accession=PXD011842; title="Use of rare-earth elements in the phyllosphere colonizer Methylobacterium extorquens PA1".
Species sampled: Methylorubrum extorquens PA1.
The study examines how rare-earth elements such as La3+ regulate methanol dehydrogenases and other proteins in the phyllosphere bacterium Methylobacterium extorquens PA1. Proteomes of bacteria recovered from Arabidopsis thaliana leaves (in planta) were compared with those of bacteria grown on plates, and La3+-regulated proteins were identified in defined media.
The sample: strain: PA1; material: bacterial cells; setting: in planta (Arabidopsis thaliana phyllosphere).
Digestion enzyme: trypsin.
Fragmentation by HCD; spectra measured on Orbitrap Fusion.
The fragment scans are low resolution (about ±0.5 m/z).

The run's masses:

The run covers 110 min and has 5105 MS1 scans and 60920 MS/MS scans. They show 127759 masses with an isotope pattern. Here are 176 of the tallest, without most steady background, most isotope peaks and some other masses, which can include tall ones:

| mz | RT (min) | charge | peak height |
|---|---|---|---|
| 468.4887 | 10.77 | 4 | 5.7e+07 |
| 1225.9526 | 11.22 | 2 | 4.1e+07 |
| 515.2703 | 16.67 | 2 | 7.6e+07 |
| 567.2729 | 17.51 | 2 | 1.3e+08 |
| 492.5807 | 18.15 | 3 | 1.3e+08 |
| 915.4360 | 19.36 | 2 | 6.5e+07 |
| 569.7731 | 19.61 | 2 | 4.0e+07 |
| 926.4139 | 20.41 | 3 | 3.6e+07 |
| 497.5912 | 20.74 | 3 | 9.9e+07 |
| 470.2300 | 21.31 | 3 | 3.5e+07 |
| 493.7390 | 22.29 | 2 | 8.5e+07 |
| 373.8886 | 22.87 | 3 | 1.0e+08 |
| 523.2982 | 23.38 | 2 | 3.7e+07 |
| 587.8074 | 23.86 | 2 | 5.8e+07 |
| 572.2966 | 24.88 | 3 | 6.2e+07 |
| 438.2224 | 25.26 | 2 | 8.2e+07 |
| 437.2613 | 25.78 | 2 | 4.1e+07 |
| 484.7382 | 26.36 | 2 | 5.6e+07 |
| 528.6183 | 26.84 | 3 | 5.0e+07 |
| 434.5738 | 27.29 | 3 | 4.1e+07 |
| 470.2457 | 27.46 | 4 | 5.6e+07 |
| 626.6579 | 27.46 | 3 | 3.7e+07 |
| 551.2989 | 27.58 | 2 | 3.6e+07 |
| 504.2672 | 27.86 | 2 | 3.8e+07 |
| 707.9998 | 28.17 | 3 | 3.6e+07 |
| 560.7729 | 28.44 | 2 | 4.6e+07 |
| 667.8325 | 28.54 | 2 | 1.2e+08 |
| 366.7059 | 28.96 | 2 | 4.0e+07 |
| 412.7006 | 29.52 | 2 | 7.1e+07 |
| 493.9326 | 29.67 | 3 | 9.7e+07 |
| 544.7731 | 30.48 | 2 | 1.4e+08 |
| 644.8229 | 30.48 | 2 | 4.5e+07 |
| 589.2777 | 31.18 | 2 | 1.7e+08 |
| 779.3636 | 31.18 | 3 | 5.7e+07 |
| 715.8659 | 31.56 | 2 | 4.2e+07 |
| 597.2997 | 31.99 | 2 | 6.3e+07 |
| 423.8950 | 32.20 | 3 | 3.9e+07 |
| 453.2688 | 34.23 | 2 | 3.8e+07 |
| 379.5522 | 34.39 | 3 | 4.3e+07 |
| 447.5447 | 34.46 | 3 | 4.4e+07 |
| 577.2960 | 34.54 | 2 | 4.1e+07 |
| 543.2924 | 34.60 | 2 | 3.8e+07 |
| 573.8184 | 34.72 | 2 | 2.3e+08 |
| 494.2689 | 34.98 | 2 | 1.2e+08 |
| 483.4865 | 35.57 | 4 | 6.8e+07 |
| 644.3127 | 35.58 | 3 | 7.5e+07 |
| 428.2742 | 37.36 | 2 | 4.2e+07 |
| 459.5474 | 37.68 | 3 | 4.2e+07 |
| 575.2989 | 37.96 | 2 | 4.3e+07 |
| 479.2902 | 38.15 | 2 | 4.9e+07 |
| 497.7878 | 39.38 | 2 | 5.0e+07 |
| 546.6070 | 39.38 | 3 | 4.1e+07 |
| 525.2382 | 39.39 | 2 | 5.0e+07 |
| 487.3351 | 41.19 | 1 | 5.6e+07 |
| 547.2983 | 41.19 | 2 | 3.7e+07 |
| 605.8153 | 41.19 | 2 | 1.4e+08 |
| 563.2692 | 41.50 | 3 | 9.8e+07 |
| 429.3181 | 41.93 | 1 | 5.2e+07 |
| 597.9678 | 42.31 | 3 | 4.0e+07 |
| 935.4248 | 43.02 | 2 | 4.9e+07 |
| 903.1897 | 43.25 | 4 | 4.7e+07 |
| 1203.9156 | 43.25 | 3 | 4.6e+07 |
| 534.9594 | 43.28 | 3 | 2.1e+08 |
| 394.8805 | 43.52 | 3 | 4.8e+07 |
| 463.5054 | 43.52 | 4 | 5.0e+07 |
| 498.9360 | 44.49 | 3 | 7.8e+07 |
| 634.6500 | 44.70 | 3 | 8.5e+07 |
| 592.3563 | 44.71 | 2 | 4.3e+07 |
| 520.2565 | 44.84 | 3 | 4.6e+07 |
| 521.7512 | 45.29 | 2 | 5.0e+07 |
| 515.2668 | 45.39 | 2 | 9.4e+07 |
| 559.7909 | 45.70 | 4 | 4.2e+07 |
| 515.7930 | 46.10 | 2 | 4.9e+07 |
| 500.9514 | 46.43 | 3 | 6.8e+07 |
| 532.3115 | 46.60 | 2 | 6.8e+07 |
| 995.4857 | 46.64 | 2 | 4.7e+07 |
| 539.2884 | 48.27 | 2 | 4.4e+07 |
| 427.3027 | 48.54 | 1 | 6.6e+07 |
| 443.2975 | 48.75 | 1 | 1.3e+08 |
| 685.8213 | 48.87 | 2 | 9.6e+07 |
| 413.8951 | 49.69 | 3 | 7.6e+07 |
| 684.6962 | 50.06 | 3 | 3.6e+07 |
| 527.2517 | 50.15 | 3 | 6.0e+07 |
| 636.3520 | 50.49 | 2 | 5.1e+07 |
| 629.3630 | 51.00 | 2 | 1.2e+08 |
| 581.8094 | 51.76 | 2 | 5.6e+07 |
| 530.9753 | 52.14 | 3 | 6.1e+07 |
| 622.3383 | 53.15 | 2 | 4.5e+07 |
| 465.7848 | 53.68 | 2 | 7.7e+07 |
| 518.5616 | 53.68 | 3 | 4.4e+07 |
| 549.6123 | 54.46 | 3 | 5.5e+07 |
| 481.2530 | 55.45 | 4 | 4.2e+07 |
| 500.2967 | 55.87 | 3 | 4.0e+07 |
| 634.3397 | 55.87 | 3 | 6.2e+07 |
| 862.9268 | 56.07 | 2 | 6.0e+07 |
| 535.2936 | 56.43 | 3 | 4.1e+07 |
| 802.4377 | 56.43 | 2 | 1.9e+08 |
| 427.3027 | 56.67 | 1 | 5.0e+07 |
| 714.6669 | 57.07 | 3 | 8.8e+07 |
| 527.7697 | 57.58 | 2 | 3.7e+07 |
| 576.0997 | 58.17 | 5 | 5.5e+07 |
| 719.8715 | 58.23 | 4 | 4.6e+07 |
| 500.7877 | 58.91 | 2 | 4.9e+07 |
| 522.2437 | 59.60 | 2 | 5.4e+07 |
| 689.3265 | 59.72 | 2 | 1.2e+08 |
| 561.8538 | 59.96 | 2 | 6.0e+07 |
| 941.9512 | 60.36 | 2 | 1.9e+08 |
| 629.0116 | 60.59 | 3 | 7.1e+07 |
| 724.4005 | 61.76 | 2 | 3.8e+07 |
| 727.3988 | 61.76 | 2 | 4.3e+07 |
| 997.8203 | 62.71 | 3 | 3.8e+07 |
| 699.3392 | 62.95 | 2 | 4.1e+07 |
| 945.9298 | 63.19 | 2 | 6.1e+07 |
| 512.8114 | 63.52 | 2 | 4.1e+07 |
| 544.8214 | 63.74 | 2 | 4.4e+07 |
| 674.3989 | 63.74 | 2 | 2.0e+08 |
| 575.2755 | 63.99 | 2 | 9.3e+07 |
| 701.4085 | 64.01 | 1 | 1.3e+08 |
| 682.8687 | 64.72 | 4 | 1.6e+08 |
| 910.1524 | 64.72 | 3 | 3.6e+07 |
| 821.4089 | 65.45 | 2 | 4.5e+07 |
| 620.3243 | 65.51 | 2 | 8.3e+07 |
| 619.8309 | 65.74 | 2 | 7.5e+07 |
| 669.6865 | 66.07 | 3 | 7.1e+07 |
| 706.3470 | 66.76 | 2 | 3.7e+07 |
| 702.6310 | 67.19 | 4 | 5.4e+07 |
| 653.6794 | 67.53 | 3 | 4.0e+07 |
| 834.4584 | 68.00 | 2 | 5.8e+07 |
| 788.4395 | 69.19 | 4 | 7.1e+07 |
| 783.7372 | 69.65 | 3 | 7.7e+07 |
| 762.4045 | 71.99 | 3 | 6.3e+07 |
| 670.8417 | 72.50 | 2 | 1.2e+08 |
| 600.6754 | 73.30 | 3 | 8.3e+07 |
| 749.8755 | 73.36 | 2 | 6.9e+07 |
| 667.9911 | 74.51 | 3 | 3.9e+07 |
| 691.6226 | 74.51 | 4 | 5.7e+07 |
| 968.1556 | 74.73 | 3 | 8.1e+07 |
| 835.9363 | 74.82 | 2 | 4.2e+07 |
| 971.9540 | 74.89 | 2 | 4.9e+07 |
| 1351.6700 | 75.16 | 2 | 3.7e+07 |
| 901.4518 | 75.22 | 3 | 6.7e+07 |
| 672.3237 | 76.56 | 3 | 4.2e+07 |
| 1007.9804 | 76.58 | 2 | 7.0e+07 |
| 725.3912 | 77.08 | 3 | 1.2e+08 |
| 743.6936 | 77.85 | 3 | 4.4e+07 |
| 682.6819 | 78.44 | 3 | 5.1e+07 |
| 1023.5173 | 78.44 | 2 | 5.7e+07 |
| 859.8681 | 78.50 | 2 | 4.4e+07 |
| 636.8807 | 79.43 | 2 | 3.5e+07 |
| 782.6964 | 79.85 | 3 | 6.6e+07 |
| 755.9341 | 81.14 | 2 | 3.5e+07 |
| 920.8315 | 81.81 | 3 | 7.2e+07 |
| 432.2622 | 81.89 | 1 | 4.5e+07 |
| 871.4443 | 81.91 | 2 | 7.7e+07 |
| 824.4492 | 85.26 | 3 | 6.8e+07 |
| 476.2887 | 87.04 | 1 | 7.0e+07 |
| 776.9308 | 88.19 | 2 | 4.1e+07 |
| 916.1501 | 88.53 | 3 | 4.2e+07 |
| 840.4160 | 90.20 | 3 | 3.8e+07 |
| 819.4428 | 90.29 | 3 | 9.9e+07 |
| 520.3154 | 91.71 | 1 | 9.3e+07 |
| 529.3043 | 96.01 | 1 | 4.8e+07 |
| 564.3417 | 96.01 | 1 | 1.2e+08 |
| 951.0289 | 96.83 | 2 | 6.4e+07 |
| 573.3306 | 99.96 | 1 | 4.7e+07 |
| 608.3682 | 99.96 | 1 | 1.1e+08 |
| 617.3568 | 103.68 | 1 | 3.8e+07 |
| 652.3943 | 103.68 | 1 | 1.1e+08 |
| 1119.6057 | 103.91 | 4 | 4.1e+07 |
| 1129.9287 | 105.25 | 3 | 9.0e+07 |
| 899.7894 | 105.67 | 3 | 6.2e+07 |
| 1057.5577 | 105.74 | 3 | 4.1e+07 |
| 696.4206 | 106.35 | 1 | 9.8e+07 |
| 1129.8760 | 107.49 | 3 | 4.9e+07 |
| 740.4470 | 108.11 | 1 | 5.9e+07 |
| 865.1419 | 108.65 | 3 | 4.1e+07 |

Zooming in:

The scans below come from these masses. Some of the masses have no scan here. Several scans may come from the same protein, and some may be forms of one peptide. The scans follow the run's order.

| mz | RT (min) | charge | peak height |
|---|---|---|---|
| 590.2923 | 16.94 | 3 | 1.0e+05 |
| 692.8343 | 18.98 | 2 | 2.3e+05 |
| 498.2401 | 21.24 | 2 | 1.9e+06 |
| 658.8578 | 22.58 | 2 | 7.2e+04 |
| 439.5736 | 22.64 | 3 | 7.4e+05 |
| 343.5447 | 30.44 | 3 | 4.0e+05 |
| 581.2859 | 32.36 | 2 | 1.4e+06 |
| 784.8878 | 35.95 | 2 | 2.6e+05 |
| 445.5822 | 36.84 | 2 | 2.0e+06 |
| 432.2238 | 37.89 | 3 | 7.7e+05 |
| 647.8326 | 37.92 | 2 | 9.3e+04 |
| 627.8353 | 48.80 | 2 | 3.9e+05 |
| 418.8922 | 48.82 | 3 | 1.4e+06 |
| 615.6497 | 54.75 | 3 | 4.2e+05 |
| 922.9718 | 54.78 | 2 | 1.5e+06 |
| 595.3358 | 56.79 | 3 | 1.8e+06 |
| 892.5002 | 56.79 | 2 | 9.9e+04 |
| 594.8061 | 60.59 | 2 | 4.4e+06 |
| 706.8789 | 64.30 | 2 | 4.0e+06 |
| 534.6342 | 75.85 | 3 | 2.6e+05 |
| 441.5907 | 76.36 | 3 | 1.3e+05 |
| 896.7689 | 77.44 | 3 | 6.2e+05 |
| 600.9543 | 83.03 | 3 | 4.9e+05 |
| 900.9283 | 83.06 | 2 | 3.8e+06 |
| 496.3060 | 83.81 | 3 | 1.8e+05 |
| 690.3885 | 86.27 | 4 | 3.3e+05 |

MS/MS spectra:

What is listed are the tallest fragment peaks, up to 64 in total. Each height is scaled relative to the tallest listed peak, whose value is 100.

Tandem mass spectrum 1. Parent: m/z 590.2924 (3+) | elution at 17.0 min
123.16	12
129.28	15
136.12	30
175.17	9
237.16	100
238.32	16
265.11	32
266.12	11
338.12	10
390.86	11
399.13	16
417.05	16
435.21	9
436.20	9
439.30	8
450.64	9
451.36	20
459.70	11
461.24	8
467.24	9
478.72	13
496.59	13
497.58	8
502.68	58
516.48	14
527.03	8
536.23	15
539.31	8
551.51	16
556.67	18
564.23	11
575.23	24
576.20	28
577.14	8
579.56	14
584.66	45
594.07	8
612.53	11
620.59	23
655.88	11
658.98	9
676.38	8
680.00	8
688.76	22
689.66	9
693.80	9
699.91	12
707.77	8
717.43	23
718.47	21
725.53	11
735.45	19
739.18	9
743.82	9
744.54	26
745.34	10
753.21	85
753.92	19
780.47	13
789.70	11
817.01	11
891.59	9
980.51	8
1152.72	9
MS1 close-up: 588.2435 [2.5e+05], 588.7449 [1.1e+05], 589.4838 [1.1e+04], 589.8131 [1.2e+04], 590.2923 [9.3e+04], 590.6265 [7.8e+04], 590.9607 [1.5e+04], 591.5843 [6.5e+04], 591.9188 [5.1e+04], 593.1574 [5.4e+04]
Identified fragments:
175.17,y1 +R
338.12,y2 +Y
451.36,y3 +L
579.56,y4 +K
780.47,y6 +SN
390.86,y6++
980.51,y8 +AE
1152.72,y10 +TA
620.59,y11++ +S
717.43,y13++ +GH
753.21,y14++ +A
502.68,y14+++
265.11,b2 +TY
676.38,y5-NH3
891.59,y7-H2O
237.16,a2
584.66,precursor-H2O+++
136.12,imm Y
Ranked matches:
- TYAGHSTAAESNKLYR (confident, 99%)
Source protein: Methylmalonyl-CoA mutase, large subunit (Mchl_0334, B7KYZ8, Methylorubrum extorquens)

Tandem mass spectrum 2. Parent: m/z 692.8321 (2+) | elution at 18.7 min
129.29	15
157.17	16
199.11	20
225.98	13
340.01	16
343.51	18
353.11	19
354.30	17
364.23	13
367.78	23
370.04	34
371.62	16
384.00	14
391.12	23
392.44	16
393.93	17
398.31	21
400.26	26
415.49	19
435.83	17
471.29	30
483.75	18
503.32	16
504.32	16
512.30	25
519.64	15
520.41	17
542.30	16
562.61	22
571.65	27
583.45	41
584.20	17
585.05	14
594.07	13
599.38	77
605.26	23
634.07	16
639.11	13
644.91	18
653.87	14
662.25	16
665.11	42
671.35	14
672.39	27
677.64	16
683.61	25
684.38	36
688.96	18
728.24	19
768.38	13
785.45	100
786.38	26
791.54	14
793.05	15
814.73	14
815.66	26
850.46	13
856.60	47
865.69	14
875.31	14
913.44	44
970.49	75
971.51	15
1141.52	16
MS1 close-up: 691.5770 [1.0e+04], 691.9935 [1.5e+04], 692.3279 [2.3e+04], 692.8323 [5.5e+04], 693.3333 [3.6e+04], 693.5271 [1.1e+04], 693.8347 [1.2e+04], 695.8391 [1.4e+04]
Identified fragments:
400.26,y4
471.29,y5 +A
542.30,y6 +A
599.38,y7 +G
785.45,y9 +GE
856.60,y10 +A
913.44,y11 +G
970.49,y12 +G
1141.52,y14 +GN
512.30,b7-NH3
768.38,b10-H2O or y9-NH3
971.51,y12 iso1
Ranked matches:
- SGVGNGGAGEGAAGARP (confident, 99%)
Source protein: Putative pH adaptation potassium efflux system component (PhaD) (TK0001_0685, A0A2N9AIU7, Methylorubrum extorquens)

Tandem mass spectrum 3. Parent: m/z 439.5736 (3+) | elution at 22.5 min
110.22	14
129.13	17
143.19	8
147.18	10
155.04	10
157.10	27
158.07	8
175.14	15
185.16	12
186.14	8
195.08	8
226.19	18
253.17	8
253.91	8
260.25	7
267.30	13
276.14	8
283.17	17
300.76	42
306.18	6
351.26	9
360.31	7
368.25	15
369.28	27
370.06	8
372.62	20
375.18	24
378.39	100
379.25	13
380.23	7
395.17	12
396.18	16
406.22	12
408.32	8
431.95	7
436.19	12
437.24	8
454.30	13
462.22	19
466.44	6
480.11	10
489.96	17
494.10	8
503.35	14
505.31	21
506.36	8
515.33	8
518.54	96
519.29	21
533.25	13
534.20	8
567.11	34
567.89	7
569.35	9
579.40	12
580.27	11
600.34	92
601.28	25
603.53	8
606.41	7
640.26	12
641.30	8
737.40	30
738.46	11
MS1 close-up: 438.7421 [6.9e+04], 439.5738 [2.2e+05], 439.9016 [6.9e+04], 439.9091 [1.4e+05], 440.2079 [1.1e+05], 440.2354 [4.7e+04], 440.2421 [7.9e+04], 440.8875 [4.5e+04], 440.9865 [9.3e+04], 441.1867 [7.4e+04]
Identified fragments:
175.14,y1 +R
375.18,y3 +AE
503.35,y4 +Q
600.34,y5 +P
300.76,y5++
737.40,y6 +H
369.28,y6++
454.30,y8++ +GI
489.96,y9++ +A
518.54,y10++ +G
567.11,y11++ +P
378.39,y11+++
185.16,b2 +LA
360.31,y6-H2O++
157.10,y1-H2O or a2
110.22,imm H
601.28,y5 iso1
738.46,y6 iso1
Ranked matches:
- LAPGAGIHPQAER (confident, 99%)
Source protein: Bifunctional protein GlmU (glmU, A0AAX3WD48, Methylorubrum extorquens)

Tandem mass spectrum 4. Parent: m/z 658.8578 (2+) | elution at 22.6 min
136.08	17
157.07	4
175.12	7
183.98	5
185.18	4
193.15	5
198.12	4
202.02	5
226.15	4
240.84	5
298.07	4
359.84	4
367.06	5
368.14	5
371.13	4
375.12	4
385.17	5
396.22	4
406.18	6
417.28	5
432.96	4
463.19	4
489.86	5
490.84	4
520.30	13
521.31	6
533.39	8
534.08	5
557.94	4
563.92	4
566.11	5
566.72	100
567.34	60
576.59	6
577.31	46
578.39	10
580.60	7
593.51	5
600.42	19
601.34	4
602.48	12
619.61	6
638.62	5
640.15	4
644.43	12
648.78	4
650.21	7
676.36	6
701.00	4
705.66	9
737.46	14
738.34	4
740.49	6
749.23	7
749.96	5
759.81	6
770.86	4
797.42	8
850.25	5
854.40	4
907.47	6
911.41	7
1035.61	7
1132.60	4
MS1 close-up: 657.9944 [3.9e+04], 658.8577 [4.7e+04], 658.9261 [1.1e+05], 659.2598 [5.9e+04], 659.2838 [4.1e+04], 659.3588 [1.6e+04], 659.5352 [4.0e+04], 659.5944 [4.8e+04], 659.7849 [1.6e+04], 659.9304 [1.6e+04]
The same neutral mass as scan 3, at another charge and at about the same time. The peaks in common include that scan's y1, y5, y6 and y11++.
Identified fragments:
175.12,y1 +R
600.42,y5
737.46,y6 +H
907.47,y8 +GI
1035.61,y10 +GA
1132.60,y11 +P
566.72,y11++
602.48,y12++ +A
580.60,b7
601.34,y5 iso1
738.34,y6 iso1
Ranked matches:
- LAPGAGIHPQAER (confident, 99%)
Source protein: Bifunctional protein GlmU (glmU, A0AAX3WD48, Methylorubrum extorquens)

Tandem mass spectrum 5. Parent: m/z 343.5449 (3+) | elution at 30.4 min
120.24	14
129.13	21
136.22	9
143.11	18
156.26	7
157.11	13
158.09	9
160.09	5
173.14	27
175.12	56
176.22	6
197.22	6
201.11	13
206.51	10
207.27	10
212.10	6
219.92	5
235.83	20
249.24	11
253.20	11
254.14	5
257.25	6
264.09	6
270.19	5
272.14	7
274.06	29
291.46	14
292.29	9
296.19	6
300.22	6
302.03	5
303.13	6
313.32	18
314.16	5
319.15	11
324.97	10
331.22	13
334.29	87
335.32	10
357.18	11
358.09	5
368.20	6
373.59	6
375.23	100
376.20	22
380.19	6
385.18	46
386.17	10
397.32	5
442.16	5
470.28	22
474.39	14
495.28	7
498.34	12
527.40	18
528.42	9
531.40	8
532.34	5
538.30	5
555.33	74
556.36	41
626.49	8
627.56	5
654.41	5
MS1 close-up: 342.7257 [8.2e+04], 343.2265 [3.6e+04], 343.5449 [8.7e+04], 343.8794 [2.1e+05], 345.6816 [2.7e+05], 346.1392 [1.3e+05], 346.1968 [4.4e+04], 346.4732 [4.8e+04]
Identified fragments:
175.12,y1 +R
274.06,y2 +V
375.23,y3 +T
474.39,y4 +V
531.40,y5 +G
380.19,y7++ +DL
270.19,b2 +LR
385.18,b3 +D
498.34,b4 +L
555.33,b5 +G
654.41,b6 +V
157.11,y1-H2O
253.20,b2-NH3
368.20,b3-NH3
538.30,b5-NH3
357.18,a3 or y3-H2O
376.20,y3 iso1
386.17,b3 iso1
Ranked matches:
- LRDLGVTVR (confident, 99%)
Source protein: Adenine phosphoribosyltransferase (apt, A9W0A8, Methylorubrum extorquens)

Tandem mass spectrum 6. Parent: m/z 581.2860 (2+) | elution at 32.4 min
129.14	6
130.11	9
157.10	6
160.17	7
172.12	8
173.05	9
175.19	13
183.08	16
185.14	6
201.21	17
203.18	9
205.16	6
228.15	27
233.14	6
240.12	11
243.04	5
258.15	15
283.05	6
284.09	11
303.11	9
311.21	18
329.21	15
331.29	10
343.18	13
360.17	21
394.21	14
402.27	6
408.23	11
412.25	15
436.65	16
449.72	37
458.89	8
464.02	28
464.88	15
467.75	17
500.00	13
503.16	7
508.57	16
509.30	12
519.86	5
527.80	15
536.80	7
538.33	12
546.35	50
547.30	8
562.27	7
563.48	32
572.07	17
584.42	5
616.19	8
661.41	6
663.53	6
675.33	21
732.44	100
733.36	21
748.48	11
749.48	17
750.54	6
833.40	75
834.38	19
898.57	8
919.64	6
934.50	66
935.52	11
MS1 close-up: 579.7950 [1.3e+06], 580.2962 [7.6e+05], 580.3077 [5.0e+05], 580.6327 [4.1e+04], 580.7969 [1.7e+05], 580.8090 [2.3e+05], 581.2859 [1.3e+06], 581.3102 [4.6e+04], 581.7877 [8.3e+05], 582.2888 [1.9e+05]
Identified fragments:
175.19,y1 +R
303.11,y2 +Q
360.17,y3 +G
546.35,y4 +W
675.33,y5 +E
732.44,y6 +G
833.40,y7 +T
934.50,y8 +T
467.75,y8++
129.14,b2 +AG
228.15,b3 +V
329.21,b4 +T
616.19,b7 +TGE
157.10,y1-H2O
343.18,y3-NH3
536.80,y10-H2O++
311.21,b4-H2O
412.25,b5-H2O
402.27,a5
547.30,y4 iso1
733.36,y6 iso1
834.38,y7 iso1
935.52,y8 iso1
Ranked matches:
- AGVTTGEWGQR (confident, 99%)
Source protein: Methylmalonyl-CoA mutase, large subunit (Mchl_0334, B7KYZ8, Methylorubrum extorquens)

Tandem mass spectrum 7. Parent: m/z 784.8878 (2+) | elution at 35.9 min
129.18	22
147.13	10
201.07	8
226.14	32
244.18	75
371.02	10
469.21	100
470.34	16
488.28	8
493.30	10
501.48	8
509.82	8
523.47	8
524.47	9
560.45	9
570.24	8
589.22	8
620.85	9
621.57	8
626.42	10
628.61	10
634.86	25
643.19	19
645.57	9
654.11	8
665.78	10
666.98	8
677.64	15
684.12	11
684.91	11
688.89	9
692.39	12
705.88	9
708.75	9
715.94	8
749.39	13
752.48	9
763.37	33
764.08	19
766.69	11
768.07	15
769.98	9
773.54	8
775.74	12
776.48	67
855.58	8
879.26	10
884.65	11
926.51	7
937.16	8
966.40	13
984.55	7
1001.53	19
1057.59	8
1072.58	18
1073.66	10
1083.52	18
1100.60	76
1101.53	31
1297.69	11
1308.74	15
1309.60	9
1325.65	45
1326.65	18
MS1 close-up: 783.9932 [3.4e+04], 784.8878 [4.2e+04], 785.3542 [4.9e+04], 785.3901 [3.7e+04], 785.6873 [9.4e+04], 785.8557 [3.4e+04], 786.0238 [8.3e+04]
Identified fragments: none made
Ranked matches: unidentified

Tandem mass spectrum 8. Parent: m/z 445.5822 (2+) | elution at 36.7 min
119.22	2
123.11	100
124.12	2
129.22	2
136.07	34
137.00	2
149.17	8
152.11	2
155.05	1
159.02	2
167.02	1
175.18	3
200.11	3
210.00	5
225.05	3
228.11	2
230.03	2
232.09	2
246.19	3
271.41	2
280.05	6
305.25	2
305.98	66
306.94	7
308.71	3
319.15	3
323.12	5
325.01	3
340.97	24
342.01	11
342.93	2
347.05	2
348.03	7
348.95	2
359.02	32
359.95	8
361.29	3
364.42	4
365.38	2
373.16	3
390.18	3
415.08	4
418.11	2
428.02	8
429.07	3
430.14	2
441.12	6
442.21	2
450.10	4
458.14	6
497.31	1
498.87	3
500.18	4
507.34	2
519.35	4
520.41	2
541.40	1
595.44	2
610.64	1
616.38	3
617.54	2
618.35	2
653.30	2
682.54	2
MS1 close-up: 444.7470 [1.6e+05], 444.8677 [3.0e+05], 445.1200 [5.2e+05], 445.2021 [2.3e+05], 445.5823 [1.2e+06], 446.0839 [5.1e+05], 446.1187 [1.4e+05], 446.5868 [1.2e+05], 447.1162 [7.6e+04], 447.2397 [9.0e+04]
Identified fragments: none made
Ranked matches: none found

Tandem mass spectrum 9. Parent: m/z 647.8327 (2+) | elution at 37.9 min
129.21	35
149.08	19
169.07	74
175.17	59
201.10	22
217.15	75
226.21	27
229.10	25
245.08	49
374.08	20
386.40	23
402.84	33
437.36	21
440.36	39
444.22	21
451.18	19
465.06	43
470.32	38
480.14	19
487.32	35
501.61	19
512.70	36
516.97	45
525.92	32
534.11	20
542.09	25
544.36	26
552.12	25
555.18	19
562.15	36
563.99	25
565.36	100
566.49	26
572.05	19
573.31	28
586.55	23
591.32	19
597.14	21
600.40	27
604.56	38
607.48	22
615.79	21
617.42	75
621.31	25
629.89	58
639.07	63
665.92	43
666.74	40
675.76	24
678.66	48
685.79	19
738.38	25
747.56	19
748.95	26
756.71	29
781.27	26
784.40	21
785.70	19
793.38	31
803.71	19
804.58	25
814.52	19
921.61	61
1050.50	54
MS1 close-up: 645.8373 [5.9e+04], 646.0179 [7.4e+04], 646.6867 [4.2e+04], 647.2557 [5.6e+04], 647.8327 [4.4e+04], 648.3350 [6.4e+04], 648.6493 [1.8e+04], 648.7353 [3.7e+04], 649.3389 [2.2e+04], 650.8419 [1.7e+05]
Identified fragments:
175.17,y1 +R
565.36,y5
678.66,y6 +I
793.38,y7 +D
921.61,y9 +GA
1050.50,y10 +E
525.92,y10++
591.32,y11++ +M
245.08,b2 +LM
374.08,b3 +E
617.42,b6 +GAD
217.15,a2
639.07,precursor-H2O++
566.49,y5 iso1
Ranked matches:
- LMEGADIGPHVR (confident, 99%)
Source protein: Bifunctional protein GlmU (glmU, A0AAX3WD48, Methylorubrum extorquens)

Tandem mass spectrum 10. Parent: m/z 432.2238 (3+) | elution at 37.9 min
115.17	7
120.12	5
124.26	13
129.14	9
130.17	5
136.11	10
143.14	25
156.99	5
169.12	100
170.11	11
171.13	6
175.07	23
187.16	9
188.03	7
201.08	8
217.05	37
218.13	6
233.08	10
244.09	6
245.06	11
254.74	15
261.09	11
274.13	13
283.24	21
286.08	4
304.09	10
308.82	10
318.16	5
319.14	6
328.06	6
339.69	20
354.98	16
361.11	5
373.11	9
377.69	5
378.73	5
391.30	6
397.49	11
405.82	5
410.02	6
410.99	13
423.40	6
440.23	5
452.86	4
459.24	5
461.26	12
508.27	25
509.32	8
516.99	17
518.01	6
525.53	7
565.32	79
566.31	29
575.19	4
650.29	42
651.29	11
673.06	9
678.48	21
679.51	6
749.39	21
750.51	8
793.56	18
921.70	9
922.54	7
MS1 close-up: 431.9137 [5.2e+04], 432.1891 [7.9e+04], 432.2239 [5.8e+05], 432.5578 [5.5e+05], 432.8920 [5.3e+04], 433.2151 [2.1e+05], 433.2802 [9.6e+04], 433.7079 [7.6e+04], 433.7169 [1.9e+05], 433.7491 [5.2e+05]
The same neutral mass as scan 9, in a different charge state and at about the same time. The peaks in common include that scan's b2, y1, y5 and y6.
Identified fragments:
175.07,y1 +R
274.13,y2 +V
508.27,y4 +PH
254.74,y4++
565.32,y5 +G
678.48,y6 +I
339.69,y6++
397.49,y7++ +D
461.26,y9++ +GA
245.06,b2 +LM
217.05,a2
509.32,y4 iso1
566.31,y5 iso1
679.51,y6 iso1
Ranked matches:
- LMEGADIGPHVR (confident, 99%)
Source protein: Bifunctional protein GlmU (glmU, A0AAX3WD48, Methylorubrum extorquens)

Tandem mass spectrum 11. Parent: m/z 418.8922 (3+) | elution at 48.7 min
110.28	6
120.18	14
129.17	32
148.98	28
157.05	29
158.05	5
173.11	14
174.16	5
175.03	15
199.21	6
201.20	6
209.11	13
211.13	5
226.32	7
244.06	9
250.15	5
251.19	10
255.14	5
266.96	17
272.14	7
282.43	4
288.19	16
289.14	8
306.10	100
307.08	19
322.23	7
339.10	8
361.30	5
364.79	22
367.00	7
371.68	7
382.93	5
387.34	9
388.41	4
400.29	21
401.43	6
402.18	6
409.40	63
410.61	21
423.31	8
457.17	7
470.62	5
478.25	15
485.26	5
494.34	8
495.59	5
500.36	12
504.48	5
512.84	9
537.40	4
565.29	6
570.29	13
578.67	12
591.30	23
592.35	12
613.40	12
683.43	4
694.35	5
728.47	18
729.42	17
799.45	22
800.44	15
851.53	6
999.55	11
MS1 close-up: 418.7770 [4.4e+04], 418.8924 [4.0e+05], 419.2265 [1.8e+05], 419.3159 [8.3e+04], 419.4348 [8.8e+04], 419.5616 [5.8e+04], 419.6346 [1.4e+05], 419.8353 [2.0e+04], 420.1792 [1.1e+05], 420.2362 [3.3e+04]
Identified fragments:
175.03,y1 +R
306.10,y2 +M
211.13,y3++ +D
478.25,y4 +G
591.30,y5 +L
728.47,y6 +H
364.79,y6++
799.45,y7 +A
400.29,y7++
999.55,y9 +SI
500.36,y9++
578.67,y11++ +GV
157.05,b2 +VG
288.19,y2-H2O
255.14,b6-H2O++
129.17,a2
592.35,y5 iso1
Ranked matches:
- VGVSIAHLGDMR (confident, 99%)
Source protein: Methylmalonyl-CoA mutase, large subunit (Mchl_0334, B7KYZ8, Methylorubrum extorquens)

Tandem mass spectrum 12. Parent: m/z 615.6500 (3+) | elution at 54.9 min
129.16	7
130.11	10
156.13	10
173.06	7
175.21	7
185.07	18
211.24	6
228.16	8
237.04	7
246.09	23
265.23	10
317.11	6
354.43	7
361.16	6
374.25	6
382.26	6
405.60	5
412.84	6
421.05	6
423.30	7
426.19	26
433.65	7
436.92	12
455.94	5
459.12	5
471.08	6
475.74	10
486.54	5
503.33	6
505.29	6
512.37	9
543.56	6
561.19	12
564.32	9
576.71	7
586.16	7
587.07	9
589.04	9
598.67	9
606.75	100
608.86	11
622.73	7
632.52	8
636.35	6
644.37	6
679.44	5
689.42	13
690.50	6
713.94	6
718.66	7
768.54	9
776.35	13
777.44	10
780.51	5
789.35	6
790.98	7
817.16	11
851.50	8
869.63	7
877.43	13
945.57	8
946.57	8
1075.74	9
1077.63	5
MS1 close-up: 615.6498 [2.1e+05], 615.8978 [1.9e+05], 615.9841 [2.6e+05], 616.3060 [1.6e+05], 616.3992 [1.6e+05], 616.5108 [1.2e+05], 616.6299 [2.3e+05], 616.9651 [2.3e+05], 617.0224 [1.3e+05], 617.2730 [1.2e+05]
Identified fragments:
175.21,y1 +R
246.09,y2 +A
361.16,y3 +D
561.19,y5 +AE
632.52,y6 +A
689.42,y7 +G
776.35,y8 +S
877.43,y9 +T
1077.63,y11 +TV
426.19,b5
768.54,b8 +TLQ
869.63,b9 +T
228.16,y2-H2O
851.50,b9-H2O
475.74,b10-H2O++
690.50,y7 iso1
Ranked matches:
- APTGVTLQTVTSGAAEDAR (confident, 99%)
Source protein: Methylmalonyl-CoA mutase, large subunit (Mchl_0334, B7KYZ8, Methylorubrum extorquens)

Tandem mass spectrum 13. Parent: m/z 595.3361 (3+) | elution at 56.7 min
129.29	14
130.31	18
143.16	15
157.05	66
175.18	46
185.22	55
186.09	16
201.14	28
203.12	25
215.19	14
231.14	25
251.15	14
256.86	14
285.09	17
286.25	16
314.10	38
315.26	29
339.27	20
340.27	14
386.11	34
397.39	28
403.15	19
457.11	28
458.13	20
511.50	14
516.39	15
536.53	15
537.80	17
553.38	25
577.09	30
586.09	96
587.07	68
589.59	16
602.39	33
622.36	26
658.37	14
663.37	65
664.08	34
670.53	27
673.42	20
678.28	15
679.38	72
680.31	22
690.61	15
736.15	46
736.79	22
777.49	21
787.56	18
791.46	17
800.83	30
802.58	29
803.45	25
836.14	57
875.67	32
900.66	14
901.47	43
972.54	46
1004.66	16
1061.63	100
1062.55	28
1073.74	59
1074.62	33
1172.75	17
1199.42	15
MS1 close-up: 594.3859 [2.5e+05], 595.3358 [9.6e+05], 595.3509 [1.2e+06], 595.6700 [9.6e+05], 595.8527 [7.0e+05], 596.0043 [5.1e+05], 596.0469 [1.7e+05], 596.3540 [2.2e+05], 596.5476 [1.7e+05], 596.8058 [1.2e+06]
Identified fragments:
175.18,y1 +R
602.39,y5
673.42,y6 +A
802.58,y7 +E
901.47,y8 +V
972.54,y9 +A
1073.74,y10 +T
537.80,y10++
1172.75,y11 +V
622.36,y12++ +A
679.38,y14++ +GG
736.15,y15++ +I
800.83,y16++ +E
836.14,y17++ +A
185.22,b2 +IA
314.10,b3 +E
670.53,y14-H2O++
157.05,a2 or y1-H2O
589.59,precursor-H2O+++
1074.62,y10 iso1
Ranked matches:
- IAEIGGAVTAVEAGELKR (confident, 99%)
Source protein: Methylmalonyl-CoA mutase, large subunit (Mchl_0334, B7KYZ8, Methylorubrum extorquens)

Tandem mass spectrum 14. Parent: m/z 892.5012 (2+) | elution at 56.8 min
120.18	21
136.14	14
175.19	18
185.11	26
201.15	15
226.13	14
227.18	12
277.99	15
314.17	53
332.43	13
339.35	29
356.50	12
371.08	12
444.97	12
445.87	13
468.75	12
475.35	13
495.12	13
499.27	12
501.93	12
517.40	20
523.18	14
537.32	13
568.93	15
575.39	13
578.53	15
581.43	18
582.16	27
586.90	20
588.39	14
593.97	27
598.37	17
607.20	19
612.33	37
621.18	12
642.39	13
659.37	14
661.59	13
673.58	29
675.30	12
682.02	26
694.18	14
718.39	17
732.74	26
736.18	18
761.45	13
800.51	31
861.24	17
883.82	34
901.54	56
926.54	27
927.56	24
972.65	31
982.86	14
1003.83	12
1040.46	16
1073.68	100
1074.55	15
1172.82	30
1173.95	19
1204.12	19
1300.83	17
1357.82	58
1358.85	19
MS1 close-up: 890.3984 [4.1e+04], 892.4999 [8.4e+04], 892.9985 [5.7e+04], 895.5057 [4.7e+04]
Same neutral mass as scan 13, in a different charge state and at about the same time. The peaks in common include that scan's y6, y8, y9, y10, y10++, y11, y15++ and y16++.
Identified fragments:
175.19,y1 +R
673.58,y6
901.54,y8 +VE
972.65,y9 +A
1073.68,y10 +T
537.32,y10++
1172.82,y11 +V
586.90,y11++
1300.83,y13 +GA
1357.82,y14 +G
736.18,y15++ +I
800.51,y16++ +E
185.11,b2 +IA
314.17,b3 +E
612.33,b7
883.82,precursor-H2O++
1074.55,y10 iso1
1173.95,y11 iso1
1358.85,y14 iso1
Ranked matches:
- IAEIGGAVTAVEAGELKR (confident, 99%)
Source protein: Methylmalonyl-CoA mutase, large subunit (Mchl_0334, B7KYZ8, Methylorubrum extorquens)

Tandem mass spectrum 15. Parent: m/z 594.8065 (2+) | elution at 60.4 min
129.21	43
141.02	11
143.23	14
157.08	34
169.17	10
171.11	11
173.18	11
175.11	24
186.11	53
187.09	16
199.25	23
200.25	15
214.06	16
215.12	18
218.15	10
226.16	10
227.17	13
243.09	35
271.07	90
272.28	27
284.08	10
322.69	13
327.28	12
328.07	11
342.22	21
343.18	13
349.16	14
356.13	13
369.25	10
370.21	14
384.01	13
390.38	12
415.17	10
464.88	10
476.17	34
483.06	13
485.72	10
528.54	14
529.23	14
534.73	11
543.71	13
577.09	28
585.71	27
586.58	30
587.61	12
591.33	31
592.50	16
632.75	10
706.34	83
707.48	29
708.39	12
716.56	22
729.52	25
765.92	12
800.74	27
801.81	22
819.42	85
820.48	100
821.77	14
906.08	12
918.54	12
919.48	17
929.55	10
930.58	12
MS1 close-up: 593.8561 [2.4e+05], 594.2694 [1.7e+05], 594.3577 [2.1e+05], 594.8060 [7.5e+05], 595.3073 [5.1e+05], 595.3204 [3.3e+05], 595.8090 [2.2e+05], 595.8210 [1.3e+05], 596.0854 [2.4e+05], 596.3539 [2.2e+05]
Identified fragments:
175.11,y1 +R
476.17,y4 +MAV
591.33,y5 +D
706.34,y6 +D
819.42,y7 +L
918.54,y8 +V
157.08,b2 +GV
271.07,b3 +N
370.21,b4 +V
129.21,a2
243.09,a3
342.22,a4
585.71,precursor-H2O++
592.50,y5 iso1
707.48,y6 iso1
Ranked matches:
- GVNVLDDMAVR (confident, 99%)
Source protein: Glutaredoxin (grxD, A0A1P8QLX2, Methylorubrum extorquens)

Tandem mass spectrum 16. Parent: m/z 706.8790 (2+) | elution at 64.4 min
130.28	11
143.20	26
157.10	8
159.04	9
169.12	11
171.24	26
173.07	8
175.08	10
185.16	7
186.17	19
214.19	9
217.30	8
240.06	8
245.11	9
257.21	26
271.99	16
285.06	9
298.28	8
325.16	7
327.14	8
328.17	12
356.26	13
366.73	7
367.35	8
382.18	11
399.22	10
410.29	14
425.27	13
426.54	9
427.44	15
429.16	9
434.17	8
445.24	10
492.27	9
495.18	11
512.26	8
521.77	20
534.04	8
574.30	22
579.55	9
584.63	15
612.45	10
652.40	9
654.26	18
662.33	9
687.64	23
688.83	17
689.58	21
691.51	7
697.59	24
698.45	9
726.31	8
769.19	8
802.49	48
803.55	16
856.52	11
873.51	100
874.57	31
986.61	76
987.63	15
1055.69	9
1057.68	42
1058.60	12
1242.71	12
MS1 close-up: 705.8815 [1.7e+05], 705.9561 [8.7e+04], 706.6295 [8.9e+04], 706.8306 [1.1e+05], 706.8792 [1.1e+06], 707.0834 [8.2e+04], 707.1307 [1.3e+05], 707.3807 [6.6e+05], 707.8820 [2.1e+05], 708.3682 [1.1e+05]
Identified fragments:
175.08,y1 +R
445.24,y4 +QAA
574.30,y5 +E
802.49,y7 +DL
873.51,y8 +A
986.61,y9 +L
1057.68,y10 +A
1242.71,y12 +GQ
171.24,b2 +AV
356.26,b4 +GQ
726.31,b8
157.10,y1-H2O
856.52,y8-NH3
410.29,b5-NH3
143.20,a2
399.22,a5
512.26,a6
803.55,y7 iso1
874.57,y8 iso1
987.63,y9 iso1
1058.60,y10 iso1
Ranked matches:
- AVGQALADLEQAAR (confident, 99%)
Source protein: Methylmalonyl-CoA mutase, large subunit (Mchl_0334, B7KYZ8, Methylorubrum extorquens)

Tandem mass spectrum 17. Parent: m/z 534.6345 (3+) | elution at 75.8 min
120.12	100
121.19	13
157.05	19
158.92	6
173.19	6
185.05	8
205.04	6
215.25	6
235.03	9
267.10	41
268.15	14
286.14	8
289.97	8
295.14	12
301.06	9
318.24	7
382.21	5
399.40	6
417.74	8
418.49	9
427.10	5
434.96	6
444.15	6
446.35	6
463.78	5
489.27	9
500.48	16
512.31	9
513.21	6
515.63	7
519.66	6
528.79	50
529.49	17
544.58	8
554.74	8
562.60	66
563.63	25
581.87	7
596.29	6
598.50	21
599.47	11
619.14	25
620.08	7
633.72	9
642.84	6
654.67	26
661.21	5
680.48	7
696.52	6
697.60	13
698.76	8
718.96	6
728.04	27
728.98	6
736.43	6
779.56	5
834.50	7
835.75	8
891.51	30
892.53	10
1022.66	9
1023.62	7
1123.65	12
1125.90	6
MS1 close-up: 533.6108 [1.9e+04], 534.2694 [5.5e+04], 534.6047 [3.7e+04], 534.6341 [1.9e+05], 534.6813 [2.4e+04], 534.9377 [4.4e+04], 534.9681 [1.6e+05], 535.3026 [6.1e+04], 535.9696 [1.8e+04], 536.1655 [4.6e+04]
Identified fragments:
301.06,y3 +GPK
598.50,y6 +LIA
697.60,y7 +V
834.50,y8 +H
417.74,y8++
891.51,y9 +G
446.35,y9++
1022.66,y10 +M
1123.65,y11 +T
562.60,y11++
619.14,y12++ +L
654.67,y13++ +A
728.04,y14++ +F
295.14,b2 +FF
267.10,a2
528.79,precursor-H2O+++
120.12,imm F
892.53,y9 iso1
1023.62,y10 iso1
Ranked matches:
- FFALTMGHVLIAGPK (confident, 99%)
Source protein: Diacylglycerol kinase (dmrA, A0A1S1P1D0, Methylorubrum extorquens)

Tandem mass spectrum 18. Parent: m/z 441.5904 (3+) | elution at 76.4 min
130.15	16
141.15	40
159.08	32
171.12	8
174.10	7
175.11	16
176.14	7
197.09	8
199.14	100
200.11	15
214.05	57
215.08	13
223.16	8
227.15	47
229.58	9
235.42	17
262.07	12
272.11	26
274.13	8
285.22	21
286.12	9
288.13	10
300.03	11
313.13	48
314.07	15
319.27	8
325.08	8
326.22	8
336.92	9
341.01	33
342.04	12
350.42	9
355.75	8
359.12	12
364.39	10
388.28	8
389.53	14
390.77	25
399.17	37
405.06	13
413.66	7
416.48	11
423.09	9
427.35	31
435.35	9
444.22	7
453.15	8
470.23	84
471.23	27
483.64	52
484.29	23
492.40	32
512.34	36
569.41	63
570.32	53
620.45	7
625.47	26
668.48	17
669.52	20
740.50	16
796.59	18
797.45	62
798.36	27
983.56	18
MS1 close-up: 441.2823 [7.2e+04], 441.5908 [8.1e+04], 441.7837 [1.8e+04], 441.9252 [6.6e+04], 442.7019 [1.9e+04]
Identified fragments:
175.11,y1 +R
262.07,y2 +S
512.34,y4 +LH
625.47,y5 +I
313.13,y5++
740.50,y6 +D
797.45,y7 +G
983.56,y8 +W
492.40,y8++
227.15,b2 +LL
341.01,b6-H2O++
199.14,a2
399.17,y3 or y7++
159.08,imm W
798.36,y7 iso1
Ranked matches:
- LLIWGDILHSR (confident, 99%)
Source protein: MBL fold metallo-hydrolase (BK022_15085, A0A1S1P452, Methylorubrum extorquens)

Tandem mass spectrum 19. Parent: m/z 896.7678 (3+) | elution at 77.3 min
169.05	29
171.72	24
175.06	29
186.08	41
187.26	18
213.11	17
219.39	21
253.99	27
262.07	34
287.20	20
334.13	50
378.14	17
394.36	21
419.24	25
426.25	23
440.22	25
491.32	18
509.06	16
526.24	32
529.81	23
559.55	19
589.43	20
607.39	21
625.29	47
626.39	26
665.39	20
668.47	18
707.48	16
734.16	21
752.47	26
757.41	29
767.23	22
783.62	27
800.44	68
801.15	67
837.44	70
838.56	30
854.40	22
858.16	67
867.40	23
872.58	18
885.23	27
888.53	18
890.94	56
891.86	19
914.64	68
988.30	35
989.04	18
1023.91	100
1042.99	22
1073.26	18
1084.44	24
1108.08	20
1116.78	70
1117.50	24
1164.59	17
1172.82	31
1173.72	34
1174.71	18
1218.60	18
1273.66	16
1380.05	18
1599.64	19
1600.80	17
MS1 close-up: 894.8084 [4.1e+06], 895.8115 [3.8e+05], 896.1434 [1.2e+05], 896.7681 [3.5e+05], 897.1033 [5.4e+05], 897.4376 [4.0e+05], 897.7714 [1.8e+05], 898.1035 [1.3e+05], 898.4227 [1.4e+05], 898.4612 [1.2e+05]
Identified fragments:
175.06,y1 +R
625.29,y5
837.44,y7 +PD
419.24,y7++
1273.66,y11
1599.64,y14 +PTQ
800.44,y14++
914.64,y16++ +DL
988.30,y17++ +F
1023.91,y18++ +A
1073.26,y19++ +V
1116.78,y20++ +S
186.08,b2 +GQ
287.20,b3 +T
607.39,y5-H2O
169.05,b2-NH3
440.22,b5-NH3
526.24,b6-H2O
1172.82,y21++ or y10
890.94,precursor-H2O+++
838.56,y7 iso1
1600.80,y14 iso1
Ranked matches:
- GQTGLSVAFDLPTQTGYDPDHELAR (confident, 99%)
Source protein: Methylmalonyl-CoA mutase, large subunit (Mchl_0334, B7KYZ8, Methylorubrum extorquens)

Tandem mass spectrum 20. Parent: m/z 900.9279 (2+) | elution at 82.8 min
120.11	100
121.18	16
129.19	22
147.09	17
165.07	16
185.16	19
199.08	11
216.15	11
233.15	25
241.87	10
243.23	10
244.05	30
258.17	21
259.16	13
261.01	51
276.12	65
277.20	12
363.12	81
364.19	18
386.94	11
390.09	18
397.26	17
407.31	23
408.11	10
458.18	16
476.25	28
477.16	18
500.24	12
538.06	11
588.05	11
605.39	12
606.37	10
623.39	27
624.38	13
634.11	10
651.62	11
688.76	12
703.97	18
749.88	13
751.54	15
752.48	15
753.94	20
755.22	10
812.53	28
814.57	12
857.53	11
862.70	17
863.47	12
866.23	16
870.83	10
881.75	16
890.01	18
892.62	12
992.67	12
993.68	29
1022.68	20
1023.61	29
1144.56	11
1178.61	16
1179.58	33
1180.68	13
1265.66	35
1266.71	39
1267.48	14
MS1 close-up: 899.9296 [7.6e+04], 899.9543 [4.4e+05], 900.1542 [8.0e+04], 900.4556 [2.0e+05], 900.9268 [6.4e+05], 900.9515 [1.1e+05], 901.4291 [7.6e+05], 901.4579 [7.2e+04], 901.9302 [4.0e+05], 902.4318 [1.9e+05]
Identified fragments:
147.09,y1 +K
276.12,y2 +E
363.12,y3 +S
476.25,y4 +L
623.39,y5 +F
992.67,y8 +LQQ
1178.61,y10 +GE
1265.66,y11 +S
261.01,b2 +EM
408.11,b3 +F
258.17,y2-H2O
390.09,b3-H2O
233.15,a2
120.11,imm F
364.19,y3 iso1
624.38,y5 iso1
Ranked matches:
- EMFQSGELQQFLSEK (confident, 99%)
Source protein: Glutaredoxin (grxD, A0A1P8QLX2, Methylorubrum extorquens)

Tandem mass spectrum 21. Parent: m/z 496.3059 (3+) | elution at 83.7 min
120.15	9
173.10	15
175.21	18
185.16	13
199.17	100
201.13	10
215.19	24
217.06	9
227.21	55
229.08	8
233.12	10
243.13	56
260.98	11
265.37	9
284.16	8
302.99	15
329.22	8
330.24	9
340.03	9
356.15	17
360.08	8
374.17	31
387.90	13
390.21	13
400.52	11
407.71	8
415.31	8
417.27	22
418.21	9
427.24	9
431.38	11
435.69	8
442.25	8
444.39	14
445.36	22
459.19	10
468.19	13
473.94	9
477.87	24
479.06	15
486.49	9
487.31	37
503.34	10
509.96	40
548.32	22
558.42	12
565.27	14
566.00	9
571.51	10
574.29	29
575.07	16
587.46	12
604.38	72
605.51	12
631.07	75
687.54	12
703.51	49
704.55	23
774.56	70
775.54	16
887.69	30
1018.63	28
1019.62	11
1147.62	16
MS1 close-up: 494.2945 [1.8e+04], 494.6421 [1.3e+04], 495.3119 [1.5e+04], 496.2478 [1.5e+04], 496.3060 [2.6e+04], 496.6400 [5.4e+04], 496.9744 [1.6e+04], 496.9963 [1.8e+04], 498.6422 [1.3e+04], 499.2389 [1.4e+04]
Identified fragments:
175.21,y1 +R
390.21,y3 +SK
503.34,y4 +L
604.38,y5 +T
703.51,y6 +V
774.56,y7 +A
387.90,y7++
887.69,y8 +L
444.39,y8++
1018.63,y9 +M
509.96,y9++
1147.62,y10 +E
574.29,y10++
631.07,y11++ +I
687.54,y12++ +L
227.21,b2 +IL
442.25,b8++
199.17,a2
605.51,y5 iso1
704.55,y6 iso1
775.54,y7 iso1
1019.62,y9 iso1
Ranked matches:
- ILIEMLAVTLSKR (confident, 99%)
Source protein: Methylmalonyl-CoA mutase, large subunit (Mchl_0334, B7KYZ8, Methylorubrum extorquens)

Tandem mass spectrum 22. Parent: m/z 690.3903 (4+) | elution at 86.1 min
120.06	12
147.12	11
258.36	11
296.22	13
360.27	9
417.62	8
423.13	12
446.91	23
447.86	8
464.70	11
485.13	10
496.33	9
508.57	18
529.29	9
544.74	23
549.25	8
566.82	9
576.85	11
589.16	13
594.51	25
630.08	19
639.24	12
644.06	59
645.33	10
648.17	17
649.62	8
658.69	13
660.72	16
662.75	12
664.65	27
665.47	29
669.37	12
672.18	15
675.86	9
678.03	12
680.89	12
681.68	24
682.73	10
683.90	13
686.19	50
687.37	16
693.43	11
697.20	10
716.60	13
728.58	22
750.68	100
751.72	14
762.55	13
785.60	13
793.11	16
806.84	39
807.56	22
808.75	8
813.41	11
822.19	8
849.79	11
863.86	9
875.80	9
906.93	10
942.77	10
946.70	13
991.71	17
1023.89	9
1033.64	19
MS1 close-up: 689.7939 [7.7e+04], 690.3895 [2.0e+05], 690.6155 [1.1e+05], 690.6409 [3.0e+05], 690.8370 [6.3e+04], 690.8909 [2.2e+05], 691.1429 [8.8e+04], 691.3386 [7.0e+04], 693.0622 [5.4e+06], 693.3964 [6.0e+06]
Identified fragments:
147.12,y1 +K
716.60,y6
946.70,y8 +TE
1033.64,y9 +S
446.91,b8++
991.71,b9 +V
594.51,b11++ +PV
644.06,b12++ +V
750.68,b15++ +VGG
806.84,b16++ +I
863.86,b17++ +I
686.19,precursor-H2O++++
Ranked matches:
- LREAGLDHVPVVVGGIISTEDELVLK (confident, 99%)
Source protein: Methylmalonyl-CoA mutase, large subunit (Mchl_0334, B7KYZ8, Methylorubrum extorquens)

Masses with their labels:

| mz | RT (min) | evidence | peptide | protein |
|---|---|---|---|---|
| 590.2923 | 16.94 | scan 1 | TYAGHSTAAESNKLYR | Methylmalonyl-CoA mutase, large subunit (B7KYZ8) |
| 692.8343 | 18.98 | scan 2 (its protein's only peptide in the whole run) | SGVGNGGAGEGAAGARP | Putative pH adaptation potassium efflux system component (PhaD) (A0A2N9AIU7) (rests on one peptide) |
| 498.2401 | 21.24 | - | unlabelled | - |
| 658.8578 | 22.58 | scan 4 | LAPGAGIHPQAER | glmU |
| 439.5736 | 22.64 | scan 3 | LAPGAGIHPQAER | glmU |
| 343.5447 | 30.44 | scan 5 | LRDLGVTVR | apt |
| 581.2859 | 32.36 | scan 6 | AGVTTGEWGQR | Methylmalonyl-CoA mutase, large subunit (B7KYZ8) |
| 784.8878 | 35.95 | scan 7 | unlabelled | - |
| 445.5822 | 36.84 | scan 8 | unlabelled | - |
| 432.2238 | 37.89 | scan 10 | LMEGADIGPHVR | glmU |
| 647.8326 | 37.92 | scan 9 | LMEGADIGPHVR | glmU |
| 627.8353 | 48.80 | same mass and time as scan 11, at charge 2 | VGVSIAHLGDMR | Methylmalonyl-CoA mutase, large subunit (B7KYZ8) |
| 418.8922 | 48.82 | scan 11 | VGVSIAHLGDMR | Methylmalonyl-CoA mutase, large subunit (B7KYZ8) |
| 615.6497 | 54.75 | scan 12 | APTGVTLQTVTSGAAEDAR | Methylmalonyl-CoA mutase, large subunit (B7KYZ8) |
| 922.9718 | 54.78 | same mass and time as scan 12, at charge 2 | APTGVTLQTVTSGAAEDAR | Methylmalonyl-CoA mutase, large subunit (B7KYZ8) |
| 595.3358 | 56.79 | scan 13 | IAEIGGAVTAVEAGELKR | Methylmalonyl-CoA mutase, large subunit (B7KYZ8) |
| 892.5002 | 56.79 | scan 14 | IAEIGGAVTAVEAGELKR | Methylmalonyl-CoA mutase, large subunit (B7KYZ8) |
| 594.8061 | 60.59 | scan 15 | GVNVLDDMAVR | grxD |
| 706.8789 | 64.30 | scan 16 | AVGQALADLEQAAR | Methylmalonyl-CoA mutase, large subunit (B7KYZ8) |
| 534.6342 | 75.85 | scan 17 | FFALTMGHVLIAGPK | dmrA |
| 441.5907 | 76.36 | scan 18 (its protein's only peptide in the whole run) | LLIWGDILHSR | MBL fold metallo-hydrolase (A0A1S1P452) (rests on one peptide) |
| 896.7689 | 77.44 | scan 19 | GQTGLSVAFDLPTQTGYDPDHELAR | Methylmalonyl-CoA mutase, large subunit (B7KYZ8) |
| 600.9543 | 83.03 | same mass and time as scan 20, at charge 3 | EMFQSGELQQFLSEK | grxD |
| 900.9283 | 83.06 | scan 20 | EMFQSGELQQFLSEK | grxD |
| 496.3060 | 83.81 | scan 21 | ILIEMLAVTLSKR | Methylmalonyl-CoA mutase, large subunit (B7KYZ8) |
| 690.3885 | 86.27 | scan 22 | LREAGLDHVPVVVGGIISTEDELVLK | Methylmalonyl-CoA mutase, large subunit (B7KYZ8) |

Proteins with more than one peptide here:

- Scans 1, 6, 11, 12, 13, 14, 16, 19, 21 and 22: 9 peptides of Methylmalonyl-CoA mutase, large subunit (Mchl_0334, B7KYZ8, Methylorubrum extorquens). These scans cover residues 20-35, 41-65, 71-82, 285-297, 367-384, 451-464, 479-489, 499-517 and 605-630 of its 688 residues.
- Scans 3, 4, 9 and 10: 2 peptides of Bifunctional protein GlmU (glmU, A0AAX3WD48, Methylorubrum extorquens). These scans cover residues 76-88 and 312-323 of its 461 residues.
- Scans 15 and 20: 2 peptides of Glutaredoxin (grxD, A0A1P8QLX2, Methylorubrum extorquens). These scans cover residues 49-59 and 89-103 of its 111 residues.